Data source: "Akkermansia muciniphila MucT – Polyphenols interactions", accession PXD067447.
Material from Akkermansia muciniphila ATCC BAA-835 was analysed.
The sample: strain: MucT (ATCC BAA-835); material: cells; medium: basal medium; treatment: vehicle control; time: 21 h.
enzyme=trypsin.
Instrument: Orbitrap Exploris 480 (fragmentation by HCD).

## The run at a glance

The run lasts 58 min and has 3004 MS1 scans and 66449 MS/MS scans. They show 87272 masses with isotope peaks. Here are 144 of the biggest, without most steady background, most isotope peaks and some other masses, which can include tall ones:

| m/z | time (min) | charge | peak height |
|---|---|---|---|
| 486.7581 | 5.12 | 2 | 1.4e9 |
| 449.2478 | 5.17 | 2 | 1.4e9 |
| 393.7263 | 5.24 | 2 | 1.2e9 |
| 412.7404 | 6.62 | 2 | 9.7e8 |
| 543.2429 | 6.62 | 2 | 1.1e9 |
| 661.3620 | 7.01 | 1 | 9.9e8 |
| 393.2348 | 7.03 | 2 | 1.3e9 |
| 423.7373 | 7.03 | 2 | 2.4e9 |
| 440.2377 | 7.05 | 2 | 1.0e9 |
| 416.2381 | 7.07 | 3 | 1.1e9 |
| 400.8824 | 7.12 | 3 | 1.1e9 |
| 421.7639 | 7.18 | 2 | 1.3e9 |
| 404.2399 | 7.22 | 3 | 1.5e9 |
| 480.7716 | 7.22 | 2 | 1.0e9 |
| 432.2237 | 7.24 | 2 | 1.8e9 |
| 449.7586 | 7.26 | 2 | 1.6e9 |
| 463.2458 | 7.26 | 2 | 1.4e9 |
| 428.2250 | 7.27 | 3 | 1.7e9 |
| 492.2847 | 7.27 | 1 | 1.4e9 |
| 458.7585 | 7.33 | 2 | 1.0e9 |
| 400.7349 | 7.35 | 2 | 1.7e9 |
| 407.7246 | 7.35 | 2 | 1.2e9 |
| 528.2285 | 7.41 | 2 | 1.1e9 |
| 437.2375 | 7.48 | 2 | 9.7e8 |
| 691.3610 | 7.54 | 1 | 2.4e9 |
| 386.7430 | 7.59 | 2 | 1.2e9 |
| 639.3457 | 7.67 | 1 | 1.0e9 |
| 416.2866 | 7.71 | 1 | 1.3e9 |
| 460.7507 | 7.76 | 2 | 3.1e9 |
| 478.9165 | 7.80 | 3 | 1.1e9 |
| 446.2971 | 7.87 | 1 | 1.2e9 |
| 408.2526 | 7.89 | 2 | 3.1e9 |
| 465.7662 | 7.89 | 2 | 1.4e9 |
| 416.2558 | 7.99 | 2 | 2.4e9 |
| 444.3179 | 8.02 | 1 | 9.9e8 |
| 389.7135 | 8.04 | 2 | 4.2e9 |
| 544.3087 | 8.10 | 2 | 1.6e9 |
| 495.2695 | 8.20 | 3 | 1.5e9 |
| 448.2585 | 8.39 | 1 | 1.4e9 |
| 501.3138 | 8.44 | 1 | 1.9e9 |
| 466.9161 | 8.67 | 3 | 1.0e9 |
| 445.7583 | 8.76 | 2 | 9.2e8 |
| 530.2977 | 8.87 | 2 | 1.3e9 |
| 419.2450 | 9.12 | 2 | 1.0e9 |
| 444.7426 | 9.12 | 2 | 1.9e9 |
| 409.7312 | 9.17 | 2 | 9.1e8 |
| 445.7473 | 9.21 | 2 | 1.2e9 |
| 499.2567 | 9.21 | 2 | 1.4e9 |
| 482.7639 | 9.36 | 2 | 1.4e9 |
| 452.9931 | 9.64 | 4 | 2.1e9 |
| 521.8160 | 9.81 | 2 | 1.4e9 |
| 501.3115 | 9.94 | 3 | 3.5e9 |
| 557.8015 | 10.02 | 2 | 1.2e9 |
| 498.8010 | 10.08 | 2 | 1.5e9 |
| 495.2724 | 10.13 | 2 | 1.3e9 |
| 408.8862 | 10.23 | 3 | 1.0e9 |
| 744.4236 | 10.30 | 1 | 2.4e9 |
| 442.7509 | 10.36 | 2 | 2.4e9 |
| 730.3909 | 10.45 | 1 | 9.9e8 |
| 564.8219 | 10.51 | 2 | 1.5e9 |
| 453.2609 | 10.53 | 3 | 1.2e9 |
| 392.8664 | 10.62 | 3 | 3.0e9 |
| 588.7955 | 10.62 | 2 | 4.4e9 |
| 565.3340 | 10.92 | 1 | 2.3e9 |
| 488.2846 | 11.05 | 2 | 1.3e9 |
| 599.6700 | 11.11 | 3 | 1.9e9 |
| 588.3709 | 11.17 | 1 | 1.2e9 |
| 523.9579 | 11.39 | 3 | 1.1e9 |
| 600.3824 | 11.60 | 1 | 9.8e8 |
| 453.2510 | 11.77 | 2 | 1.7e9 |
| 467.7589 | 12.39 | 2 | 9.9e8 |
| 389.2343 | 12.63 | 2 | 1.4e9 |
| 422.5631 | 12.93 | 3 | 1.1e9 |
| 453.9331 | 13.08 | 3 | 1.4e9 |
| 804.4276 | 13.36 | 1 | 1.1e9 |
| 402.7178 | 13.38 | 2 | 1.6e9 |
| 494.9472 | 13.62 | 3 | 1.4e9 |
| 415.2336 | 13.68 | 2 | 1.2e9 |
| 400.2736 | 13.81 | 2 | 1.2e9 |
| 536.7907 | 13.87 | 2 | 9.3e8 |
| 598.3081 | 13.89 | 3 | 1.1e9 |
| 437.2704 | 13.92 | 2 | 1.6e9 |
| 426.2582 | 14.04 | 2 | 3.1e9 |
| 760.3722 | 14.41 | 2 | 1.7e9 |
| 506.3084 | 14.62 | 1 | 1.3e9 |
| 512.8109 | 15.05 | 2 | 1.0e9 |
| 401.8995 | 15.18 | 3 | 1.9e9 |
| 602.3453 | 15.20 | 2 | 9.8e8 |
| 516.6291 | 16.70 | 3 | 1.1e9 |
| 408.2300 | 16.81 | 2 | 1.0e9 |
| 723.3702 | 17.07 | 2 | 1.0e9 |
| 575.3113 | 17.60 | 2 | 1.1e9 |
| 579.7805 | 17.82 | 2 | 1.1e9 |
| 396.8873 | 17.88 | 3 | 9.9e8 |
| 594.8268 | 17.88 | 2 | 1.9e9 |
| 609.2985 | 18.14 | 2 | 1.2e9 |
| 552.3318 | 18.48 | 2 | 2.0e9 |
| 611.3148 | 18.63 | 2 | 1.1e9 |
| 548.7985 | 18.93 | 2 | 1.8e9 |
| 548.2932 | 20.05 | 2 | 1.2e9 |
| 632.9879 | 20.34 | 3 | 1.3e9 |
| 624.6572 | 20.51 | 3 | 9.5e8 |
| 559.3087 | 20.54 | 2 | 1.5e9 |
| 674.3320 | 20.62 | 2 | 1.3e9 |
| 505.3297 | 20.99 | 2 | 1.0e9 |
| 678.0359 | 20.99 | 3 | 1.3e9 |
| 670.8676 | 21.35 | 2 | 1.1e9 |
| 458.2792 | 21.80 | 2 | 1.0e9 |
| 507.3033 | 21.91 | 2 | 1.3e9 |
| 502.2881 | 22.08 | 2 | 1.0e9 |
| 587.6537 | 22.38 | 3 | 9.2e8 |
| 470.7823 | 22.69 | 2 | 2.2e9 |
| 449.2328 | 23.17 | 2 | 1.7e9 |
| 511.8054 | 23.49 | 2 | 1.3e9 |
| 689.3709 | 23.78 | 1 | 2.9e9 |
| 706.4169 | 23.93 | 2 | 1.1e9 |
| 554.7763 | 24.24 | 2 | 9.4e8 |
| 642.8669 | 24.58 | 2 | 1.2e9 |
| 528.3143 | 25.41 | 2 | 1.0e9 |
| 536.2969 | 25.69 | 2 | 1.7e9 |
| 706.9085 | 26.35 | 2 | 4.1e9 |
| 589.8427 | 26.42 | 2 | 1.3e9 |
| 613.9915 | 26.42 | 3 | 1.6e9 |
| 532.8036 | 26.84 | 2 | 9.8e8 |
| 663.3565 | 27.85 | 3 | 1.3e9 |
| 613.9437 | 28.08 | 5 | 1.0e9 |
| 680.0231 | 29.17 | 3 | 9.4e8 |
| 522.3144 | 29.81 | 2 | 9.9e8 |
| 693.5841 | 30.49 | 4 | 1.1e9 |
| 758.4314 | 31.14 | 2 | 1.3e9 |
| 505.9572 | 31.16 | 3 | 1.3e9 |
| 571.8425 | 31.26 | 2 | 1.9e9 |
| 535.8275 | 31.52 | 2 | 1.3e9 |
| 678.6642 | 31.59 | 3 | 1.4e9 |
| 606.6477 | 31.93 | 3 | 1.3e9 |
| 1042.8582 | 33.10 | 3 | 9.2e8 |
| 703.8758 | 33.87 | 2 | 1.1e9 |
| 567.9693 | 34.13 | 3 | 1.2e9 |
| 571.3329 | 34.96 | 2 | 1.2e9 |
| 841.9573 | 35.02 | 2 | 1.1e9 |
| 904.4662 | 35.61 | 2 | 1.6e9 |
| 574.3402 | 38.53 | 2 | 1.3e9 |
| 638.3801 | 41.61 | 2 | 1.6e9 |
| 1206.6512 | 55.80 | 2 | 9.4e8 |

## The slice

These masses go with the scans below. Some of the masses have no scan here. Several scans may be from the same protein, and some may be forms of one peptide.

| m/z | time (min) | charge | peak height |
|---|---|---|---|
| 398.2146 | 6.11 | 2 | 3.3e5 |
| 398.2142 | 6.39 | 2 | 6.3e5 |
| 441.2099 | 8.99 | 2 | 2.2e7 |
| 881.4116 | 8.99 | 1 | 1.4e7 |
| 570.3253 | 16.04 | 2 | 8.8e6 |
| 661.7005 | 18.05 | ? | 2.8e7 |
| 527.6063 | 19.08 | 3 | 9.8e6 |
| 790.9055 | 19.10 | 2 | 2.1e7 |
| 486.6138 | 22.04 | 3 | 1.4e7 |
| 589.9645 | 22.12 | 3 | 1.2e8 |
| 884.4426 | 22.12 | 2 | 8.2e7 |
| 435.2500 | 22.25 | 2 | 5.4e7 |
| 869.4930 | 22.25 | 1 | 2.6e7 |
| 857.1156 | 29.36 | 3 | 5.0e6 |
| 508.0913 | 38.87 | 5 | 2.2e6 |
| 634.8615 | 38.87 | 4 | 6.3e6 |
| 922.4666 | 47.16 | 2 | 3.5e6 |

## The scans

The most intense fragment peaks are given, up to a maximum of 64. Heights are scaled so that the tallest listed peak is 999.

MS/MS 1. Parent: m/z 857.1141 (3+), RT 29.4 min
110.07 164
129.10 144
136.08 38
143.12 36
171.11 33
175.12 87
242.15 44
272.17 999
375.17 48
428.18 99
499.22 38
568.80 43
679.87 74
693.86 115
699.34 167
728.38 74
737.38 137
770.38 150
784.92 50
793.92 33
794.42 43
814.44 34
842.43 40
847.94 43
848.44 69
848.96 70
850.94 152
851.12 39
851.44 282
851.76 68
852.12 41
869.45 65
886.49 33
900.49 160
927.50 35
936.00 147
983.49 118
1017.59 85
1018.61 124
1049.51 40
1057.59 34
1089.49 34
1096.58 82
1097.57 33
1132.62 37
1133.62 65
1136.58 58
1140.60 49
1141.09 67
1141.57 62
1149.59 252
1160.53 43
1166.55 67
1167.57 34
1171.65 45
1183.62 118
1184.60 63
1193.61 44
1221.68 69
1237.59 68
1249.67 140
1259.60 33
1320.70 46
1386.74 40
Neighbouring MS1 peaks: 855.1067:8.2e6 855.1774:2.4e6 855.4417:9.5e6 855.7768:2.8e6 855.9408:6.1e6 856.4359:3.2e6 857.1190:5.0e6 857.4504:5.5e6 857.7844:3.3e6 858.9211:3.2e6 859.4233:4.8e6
Assignments: 272.17 = y2, 851.44 = precursor-NH3+++, 1149.59 = b22++, 699.34 = y6, 110.07 = imm. H, 900.49 = b17++, 850.94 = b16++, 770.38 = y7, 936.00 = b18++, 1249.67 = b12, 737.38 = b14++, 983.49 = y9, 1183.62 = y11, 693.86 = b13++, 428.18 = internal PSQD, 175.12 = y1, 1096.58 = y10, 728.38 = b14-H2O++, 1221.68 = a12, 1141.09 = b22-NH3++, 869.45 = y8, 1184.60 = y22-NH3++, 1136.58 = b11, 784.92 = b15-H2O++, 242.15 = b3, 568.80 = b11++, 794.42 = b15++ 13C, 842.43 = b16-NH3++, 1386.74 = b13, 851.12 = precursor-H2O+++, 136.08 = imm. Y, 143.12 = internal GL-CO, 927.50 = b18-NH3++, 171.11 = internal GL, 793.92 = b15++
Rank 1: IAGLFSGRGYNIHSLNVAPSQDPR [very likely, 90%]
From: Acetolactate synthase small subunit (Amuc_0809, B2UQA7)

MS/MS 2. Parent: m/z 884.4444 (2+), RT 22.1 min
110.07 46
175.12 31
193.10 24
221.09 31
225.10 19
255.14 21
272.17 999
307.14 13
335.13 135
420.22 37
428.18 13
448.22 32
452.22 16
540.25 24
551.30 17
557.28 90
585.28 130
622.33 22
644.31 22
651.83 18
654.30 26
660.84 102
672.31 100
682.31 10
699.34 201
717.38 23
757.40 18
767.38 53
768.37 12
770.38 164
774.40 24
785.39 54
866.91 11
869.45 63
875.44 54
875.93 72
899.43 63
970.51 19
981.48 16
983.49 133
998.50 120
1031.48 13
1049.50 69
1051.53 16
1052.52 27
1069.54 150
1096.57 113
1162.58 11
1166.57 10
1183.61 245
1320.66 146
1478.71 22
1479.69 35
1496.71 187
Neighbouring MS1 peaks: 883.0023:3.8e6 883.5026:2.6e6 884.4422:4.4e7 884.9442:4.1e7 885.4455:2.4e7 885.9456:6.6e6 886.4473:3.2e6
Relative to scan 1, this peptide measures about 801.45 Da lighter. Recurring here: scan 1's y1, y2, y6, y7, y8, y9, y10 and y11. Moved by the same mass: that scan's b11 to 335.13 (b3 here), b12 to 448.22 (b4 here).
Assignments: 272.17 = y2, 1183.61 = y11, 699.34 = y6, 1496.71 = b14, 770.38 = y7, 1069.54 = b10, 1320.66 = y12, 335.13 = b3, 983.49 = y9, 585.28 = b5, 998.50 = b9, 1096.57 = y10, 660.84 = y12++, 672.31 = b6, 557.28 = a5, 875.93 = precursor-NH3++, 899.43 = b8, 869.45 = y8, 875.44 = precursor-H2O++, 785.39 = b7, 767.38 = b7-H2O, 110.07 = imm. H, 420.22 = a4, 1479.69 = b14-NH3, 448.22 = b4, 175.12 = y1, 221.09 = b2, 1052.52 = b10-NH3, 654.30 = b6-H2O, 774.40 = y14++, 193.10 = a2, 717.38 = y13++, 644.31 = a6, 255.14 = y2-NH3, 970.51 = a9, 225.10 = internal HS, 757.40 = a7, 651.83 = y12-H2O++, 452.22 = internal NIHS, 1051.53 = b10-H2O, 981.48 = b9-NH3, 307.14 = a3, 428.18 = internal PSQD, 768.37 = b7-NH3, 682.31 = y6-NH3
Rank 1: GYNIHSLNVAPSQDPR [near certain, 99%]
From: Acetolactate synthase small subunit (Amuc_0809, B2UQA7)

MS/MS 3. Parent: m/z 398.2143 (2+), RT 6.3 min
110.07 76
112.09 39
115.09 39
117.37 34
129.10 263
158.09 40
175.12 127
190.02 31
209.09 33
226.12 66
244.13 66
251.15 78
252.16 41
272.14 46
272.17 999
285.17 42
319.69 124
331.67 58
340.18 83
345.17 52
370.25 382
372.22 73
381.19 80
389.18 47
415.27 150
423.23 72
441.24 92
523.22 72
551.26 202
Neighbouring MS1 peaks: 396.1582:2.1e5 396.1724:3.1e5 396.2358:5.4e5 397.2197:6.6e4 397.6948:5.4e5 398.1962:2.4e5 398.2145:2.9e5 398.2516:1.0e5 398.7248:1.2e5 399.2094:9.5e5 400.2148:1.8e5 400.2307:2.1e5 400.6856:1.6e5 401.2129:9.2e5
Assignments: 175.12 = y1, 110.07 = imm. H, 158.09 = y1-NH3, 112.09 = imm. R-NH3
Rank 1: KGHSGPGR [long shot, 30%] or something else [likely, 70%]
From: Damage-inducible protein (CXU09_09420, A0AAP8NKE6), if the peptide is right

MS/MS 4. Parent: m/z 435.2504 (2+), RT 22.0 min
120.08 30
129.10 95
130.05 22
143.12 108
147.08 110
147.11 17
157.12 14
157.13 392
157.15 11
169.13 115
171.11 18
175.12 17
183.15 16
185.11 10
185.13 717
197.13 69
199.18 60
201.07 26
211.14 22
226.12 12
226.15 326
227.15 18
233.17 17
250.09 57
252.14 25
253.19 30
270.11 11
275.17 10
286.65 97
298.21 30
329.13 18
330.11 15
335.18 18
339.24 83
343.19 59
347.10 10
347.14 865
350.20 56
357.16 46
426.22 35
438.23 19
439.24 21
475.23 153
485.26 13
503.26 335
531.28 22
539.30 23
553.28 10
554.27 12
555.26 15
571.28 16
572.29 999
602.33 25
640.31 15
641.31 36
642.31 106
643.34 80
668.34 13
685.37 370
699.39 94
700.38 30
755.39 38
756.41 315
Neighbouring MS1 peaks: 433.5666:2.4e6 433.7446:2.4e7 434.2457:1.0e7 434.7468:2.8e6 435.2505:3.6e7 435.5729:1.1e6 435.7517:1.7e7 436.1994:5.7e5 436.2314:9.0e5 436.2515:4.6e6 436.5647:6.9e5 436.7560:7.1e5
Assignments: 572.29 = y5, 347.14 = y3, 185.13 = b2, 157.13 = a2, 685.37 = y6, 226.15 = internal PK, 756.41 = y7, 475.23 = y4, 147.08 = y1, 286.65 = y5++, 339.24 = internal LPK, 343.19 = y6++, 250.09 = y2, 426.22 = internal PKPC, 298.21 = b3, 201.07 = internal PC, 130.05 = y1-NH3, 211.14 = internal LP, 329.13 = y3-H2O, 183.15 = internal LP-CO, 330.11 = y3-NH3, 555.26 = y5-NH3, 668.34 = y6-NH3
Rank 1: IALPKPCQ [near certain, 99%]
From: Acetolactate synthase small subunit (Amuc_0809, B2UQA7)
Likely interfering peptide: GLPVPAGMK, 2+, precursor 435.25. Ions: 147.11 = y1, 171.11 = b2, 335.18 = y3, 503.26 = y5, 602.33 = y6, 699.39 = y7

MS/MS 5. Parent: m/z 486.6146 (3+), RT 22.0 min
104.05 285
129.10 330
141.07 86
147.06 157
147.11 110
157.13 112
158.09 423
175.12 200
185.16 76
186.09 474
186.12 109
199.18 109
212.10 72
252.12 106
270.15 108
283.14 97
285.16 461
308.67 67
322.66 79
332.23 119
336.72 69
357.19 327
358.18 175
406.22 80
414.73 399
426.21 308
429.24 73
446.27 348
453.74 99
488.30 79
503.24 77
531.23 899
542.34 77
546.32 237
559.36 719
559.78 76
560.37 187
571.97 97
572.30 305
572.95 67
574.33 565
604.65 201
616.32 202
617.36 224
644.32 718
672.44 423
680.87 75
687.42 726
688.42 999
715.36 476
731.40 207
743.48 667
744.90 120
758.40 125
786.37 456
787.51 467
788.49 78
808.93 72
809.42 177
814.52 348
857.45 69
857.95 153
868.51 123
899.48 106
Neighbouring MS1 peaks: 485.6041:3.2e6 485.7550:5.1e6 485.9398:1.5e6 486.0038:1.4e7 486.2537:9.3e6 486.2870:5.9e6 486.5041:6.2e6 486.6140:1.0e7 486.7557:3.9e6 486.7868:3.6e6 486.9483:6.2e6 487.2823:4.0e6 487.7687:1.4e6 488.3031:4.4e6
Assignments: 559.36 = y5, 158.09 = y1-NH3, 672.44 = y6, 446.27 = y4, 175.12 = y1, 899.48 = b7, 429.24 = y4-NH3, 336.72 = y6++
Rank 1: (+42.01)-QSPFRQILASIR [toss-up, 55%] or something else [toss-up, 45%]
From: Damage-inducible protein (CXU09_09420, A0AAP8NKE6), if the peptide is right

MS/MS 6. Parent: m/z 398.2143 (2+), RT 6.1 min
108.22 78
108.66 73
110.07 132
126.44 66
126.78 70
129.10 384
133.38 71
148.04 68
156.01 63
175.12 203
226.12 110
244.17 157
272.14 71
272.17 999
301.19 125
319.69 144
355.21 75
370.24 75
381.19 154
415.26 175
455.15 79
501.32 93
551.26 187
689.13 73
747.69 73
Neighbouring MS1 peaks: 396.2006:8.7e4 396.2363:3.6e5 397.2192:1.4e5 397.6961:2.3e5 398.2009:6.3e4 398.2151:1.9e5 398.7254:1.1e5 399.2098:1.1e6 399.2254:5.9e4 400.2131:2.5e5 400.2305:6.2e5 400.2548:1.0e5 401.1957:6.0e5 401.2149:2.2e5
Assignments: 175.12 = y1, 110.07 = imm. H
Rank 1: KGHSGPGR [toss-up, 40%] or something else [toss-up, 60%]
From: Damage-inducible protein (CXU09_09420, A0AAP8NKE6), if the peptide is right

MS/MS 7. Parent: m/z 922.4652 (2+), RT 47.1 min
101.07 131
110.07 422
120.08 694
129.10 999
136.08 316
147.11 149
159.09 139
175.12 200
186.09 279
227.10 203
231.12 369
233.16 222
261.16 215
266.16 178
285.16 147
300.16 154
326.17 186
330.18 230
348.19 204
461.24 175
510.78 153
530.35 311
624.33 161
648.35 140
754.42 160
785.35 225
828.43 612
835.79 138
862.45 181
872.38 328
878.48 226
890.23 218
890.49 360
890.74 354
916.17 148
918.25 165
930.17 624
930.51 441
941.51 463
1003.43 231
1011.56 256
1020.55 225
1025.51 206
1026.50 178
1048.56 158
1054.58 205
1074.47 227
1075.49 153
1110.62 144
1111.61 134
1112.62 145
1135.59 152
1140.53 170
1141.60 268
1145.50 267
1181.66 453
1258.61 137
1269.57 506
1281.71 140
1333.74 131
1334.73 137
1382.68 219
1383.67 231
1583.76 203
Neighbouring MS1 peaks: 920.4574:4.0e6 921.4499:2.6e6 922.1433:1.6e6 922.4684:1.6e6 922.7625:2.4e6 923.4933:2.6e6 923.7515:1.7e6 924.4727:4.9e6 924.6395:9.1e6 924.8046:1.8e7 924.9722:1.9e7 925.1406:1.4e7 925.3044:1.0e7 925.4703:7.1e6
Assignments: 120.08 = imm. F, 1269.57 = y10, 136.08 = imm. Y, 330.18 = b3-H2O, 233.16 = a2, 1382.68 = y11, 261.16 = b2, 1025.51 = y8, 348.19 = b3, 175.12 = y1, 862.45 = y7, 1140.53 = y9, 648.35 = y5, 101.07 = imm. Q
Rank 1: FLSLIEDYDVQMLTR at M+1 [very likely, 90%]
From: Acetolactate synthase small subunit (Amuc_0809, B2UQA7)

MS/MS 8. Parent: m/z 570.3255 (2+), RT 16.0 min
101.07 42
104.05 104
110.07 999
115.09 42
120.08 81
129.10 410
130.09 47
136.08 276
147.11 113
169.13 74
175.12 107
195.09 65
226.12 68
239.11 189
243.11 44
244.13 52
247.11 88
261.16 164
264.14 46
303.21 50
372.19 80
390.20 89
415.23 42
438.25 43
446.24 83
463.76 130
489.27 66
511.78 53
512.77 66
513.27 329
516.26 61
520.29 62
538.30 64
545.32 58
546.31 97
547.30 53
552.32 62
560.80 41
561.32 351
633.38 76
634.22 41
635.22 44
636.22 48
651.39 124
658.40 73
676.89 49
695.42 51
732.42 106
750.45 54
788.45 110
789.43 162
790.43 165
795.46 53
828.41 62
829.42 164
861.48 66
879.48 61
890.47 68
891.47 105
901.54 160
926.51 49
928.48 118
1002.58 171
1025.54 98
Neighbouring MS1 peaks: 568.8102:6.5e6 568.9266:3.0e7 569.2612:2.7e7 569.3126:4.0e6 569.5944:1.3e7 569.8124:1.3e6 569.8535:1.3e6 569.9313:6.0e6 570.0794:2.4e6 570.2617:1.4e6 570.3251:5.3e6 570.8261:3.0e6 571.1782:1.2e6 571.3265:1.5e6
Assignments: 110.07 = imm. H, 129.10 = y1-H2O, 561.32 = precursor-H2O++, 239.11 = b2, 1002.58 = y9, 261.16 = y2, 901.54 = y8, 651.39 = b6, 147.11 = y1, 788.45 = y7, 390.20 = y3, 372.19 = y3-H2O, 861.48 = b8-H2O, 489.27 = y4, 538.30 = b5, 520.29 = b5-H2O, 750.45 = b7, 244.13 = y2-NH3, 130.09 = y1-NH3
Rank 1: HTISVLVENK [near certain, 99%]
From: Acetolactate synthase small subunit (Amuc_0809, B2UQA7)

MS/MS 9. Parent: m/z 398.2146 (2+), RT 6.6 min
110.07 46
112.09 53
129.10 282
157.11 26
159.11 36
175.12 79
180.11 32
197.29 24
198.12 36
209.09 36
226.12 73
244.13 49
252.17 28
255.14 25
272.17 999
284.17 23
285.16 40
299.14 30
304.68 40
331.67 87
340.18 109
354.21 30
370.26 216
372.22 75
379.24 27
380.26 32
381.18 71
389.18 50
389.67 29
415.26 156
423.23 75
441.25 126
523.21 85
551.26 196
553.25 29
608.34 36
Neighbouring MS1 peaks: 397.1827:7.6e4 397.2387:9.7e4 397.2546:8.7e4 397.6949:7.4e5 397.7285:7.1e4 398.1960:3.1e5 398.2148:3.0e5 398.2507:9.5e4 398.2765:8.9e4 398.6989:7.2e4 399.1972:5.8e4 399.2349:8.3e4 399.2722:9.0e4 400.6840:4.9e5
Assignments: 175.12 = y1, 112.09 = imm. R-NH3, 110.07 = imm. H, 157.11 = y1-H2O
Rank 1: KGHSGPGR [long shot, 30%] or something else [likely, 70%]
From: Damage-inducible protein (CXU09_09420, A0AAP8NKE6), if the peptide is right

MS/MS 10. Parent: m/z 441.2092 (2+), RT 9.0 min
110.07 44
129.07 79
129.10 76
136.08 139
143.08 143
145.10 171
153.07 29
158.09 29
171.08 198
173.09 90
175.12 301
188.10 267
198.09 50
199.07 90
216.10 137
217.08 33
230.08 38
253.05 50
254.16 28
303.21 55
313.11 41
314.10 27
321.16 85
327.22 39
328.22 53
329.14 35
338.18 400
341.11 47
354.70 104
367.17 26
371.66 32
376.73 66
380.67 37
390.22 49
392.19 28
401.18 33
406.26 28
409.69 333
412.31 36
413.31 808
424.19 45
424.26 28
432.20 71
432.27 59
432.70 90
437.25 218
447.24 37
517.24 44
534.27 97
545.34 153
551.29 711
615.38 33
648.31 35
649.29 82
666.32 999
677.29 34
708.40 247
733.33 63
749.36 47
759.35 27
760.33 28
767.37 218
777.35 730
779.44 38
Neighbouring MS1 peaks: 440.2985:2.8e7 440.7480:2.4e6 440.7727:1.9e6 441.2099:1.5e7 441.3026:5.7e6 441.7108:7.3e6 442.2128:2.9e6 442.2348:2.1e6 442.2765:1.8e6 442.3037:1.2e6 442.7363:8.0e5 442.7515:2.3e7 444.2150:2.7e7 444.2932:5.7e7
Assignments: 666.32 = y5, 551.29 = y4, 338.18 = y2, 175.12 = y1, 188.10 = a2, 437.25 = y3, 767.37 = y6, 136.08 = imm. Y, 216.10 = b2, 534.27 = y4-NH3, 199.07 = b2-NH3, 432.70 = precursor-NH3++, 321.16 = y2-NH3, 649.29 = y5-NH3, 432.20 = precursor-H2O++, 198.09 = b2-H2O, 749.36 = y6-H2O, 313.11 = b3-H2O, 230.08 = internal DN, 329.14 = internal DNV, 648.31 = y5-H2O, 217.08 = internal TD, 158.09 = y1-NH3
Rank 1: NTDNVYR [near certain, 99%]
From: Acetolactate synthase small subunit (Amuc_0809, B2UQA7)

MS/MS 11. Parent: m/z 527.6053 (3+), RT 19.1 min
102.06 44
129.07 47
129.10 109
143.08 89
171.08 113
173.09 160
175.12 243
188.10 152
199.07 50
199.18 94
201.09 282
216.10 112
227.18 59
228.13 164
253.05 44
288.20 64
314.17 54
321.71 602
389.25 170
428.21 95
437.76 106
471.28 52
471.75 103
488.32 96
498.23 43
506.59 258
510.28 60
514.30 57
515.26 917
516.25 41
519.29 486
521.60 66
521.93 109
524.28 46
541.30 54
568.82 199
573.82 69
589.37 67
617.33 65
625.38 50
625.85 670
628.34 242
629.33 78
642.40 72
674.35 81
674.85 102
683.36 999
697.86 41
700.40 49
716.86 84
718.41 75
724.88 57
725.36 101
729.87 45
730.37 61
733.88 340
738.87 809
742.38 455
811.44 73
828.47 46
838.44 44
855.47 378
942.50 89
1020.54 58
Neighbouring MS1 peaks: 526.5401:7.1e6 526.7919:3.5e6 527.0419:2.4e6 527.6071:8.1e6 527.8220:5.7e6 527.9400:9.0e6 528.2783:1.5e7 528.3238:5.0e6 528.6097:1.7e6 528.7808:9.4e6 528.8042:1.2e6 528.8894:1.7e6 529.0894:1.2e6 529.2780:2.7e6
Assignments: 683.36 = y11++, 625.85 = y10++, 519.29 = y8++, 733.88 = y12++, 175.12 = y1, 568.82 = y9++, 389.25 = y3, 188.10 = a2, 216.10 = b2, 521.93 = precursor-NH3+++, 437.76 = y7++, 674.85 = y11-NH3++, 725.36 = y12-NH3++, 488.32 = y4, 674.35 = y11-H2O++, 718.41 = y6, 589.37 = y5, 521.60 = precursor-H2O+++, 617.33 = y10-NH3++, 510.28 = y8-H2O++, 1020.54 = y8-NH3, 724.88 = y12-H2O++, 199.07 = b2-NH3, 700.40 = y6-H2O, 102.06 = imm. E
Rank 1: NTDNVYRETVLTR [near certain, 99%]
From: Acetolactate synthase small subunit (Amuc_0809, B2UQA7)
Likely interfering peptide: AELNLPQDR, 2+, precursor 528.28. Ions: 201.09 = b2, 314.17 = b3, 428.21 = b4, 515.26 = y4, 541.30 = b5, 628.34 = y5, 742.38 = y6, 855.47 = y7

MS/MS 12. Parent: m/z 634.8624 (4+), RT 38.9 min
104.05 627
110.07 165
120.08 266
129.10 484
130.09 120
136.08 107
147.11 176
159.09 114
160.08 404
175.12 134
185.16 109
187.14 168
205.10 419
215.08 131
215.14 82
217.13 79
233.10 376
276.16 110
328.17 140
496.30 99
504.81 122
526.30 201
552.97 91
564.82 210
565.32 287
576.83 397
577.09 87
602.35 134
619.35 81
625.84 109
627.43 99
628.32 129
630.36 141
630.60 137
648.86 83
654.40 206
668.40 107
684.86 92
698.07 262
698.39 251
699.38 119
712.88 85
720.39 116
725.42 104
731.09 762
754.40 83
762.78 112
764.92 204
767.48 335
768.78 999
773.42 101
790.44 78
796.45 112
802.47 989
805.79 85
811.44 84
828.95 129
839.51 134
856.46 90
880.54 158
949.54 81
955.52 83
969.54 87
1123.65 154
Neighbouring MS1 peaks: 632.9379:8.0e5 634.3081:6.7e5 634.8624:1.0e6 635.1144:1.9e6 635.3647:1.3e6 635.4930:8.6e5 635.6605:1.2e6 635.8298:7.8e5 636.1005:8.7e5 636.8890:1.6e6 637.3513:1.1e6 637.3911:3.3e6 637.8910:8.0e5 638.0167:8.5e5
Assignments: 768.78 = y19+++, 802.47 = y20+++, 731.09 = y18+++, 104.05 = imm. M, 129.10 = y1-H2O, 205.10 = a2, 233.10 = b2, 767.48 = y6, 698.07 = y17+++, 698.39 = b12-H2O++, 654.40 = y5, 764.92 = b13++, 526.30 = y4, 147.11 = y1, 187.14 = internal TI-CO, 110.07 = imm. H, 1123.65 = y9, 630.36 = precursor-H2O++++, 328.17 = b3-H2O, 630.60 = precursor-NH3++++, 215.08 = b2-H2O, 504.81 = y8++, 130.09 = y1-NH3, 276.16 = y2, 668.40 = y11++, 496.30 = y8-NH3++, 811.44 = b7-H2O, 215.14 = internal TI, 790.44 = y13++
Rank 1: MTIVVREKEDVLDQIIKHLEK [near certain, 99%]
From: Acetolactate synthase small subunit (Amuc_0809, B2UQA7)

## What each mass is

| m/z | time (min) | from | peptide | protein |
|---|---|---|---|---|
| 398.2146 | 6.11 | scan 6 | KGHSGPGR (only a guess) | Damage-inducible protein (A0AAP8NKE6), if the peptide is right |
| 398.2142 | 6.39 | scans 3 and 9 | KGHSGPGR (only a guess) | Damage-inducible protein (A0AAP8NKE6), if the peptide is right |
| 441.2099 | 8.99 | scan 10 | NTDNVYR | Acetolactate synthase small subunit (B2UQA7) |
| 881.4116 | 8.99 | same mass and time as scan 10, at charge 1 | NTDNVYR | Acetolactate synthase small subunit (B2UQA7) |
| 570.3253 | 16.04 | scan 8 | HTISVLVENK | Acetolactate synthase small subunit (B2UQA7) |
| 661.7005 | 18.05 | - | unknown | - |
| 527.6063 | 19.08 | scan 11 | NTDNVYRETVLTR | Acetolactate synthase small subunit (B2UQA7) |
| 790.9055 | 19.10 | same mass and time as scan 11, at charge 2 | NTDNVYRETVLTR | Acetolactate synthase small subunit (B2UQA7) |
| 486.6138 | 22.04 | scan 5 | (+42.01)-QSPFRQILASIR (uncertain) | Damage-inducible protein (A0AAP8NKE6), if the peptide is right |
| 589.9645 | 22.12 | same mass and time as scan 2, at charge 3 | GYNIHSLNVAPSQDPR | Acetolactate synthase small subunit (B2UQA7) |
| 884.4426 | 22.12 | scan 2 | GYNIHSLNVAPSQDPR | Acetolactate synthase small subunit (B2UQA7) |
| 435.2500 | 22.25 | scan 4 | IALPKPCQ | Acetolactate synthase small subunit (B2UQA7) |
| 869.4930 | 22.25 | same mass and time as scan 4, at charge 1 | IALPKPCQ | Acetolactate synthase small subunit (B2UQA7) |
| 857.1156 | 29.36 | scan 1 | IAGLFSGRGYNIHSLNVAPSQDPR | Acetolactate synthase small subunit (B2UQA7) |
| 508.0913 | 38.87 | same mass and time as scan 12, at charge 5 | MTIVVREKEDVLDQIIKHLEK | Acetolactate synthase small subunit (B2UQA7) |
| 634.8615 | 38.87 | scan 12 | MTIVVREKEDVLDQIIKHLEK | Acetolactate synthase small subunit (B2UQA7) |
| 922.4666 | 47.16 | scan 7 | FLSLIEDYDVQMLTR at M+1 | Acetolactate synthase small subunit (B2UQA7) |

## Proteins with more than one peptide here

- Scans 1, 2, 4, 7, 8, 10, 11 and 12: 8 peptides of Acetolactate synthase small subunit (Amuc_0809, B2UQA7). These scans cover residues 4-13, 20-43, 47-67, 79-91, 135-149 and 153-160 of its 160 residues.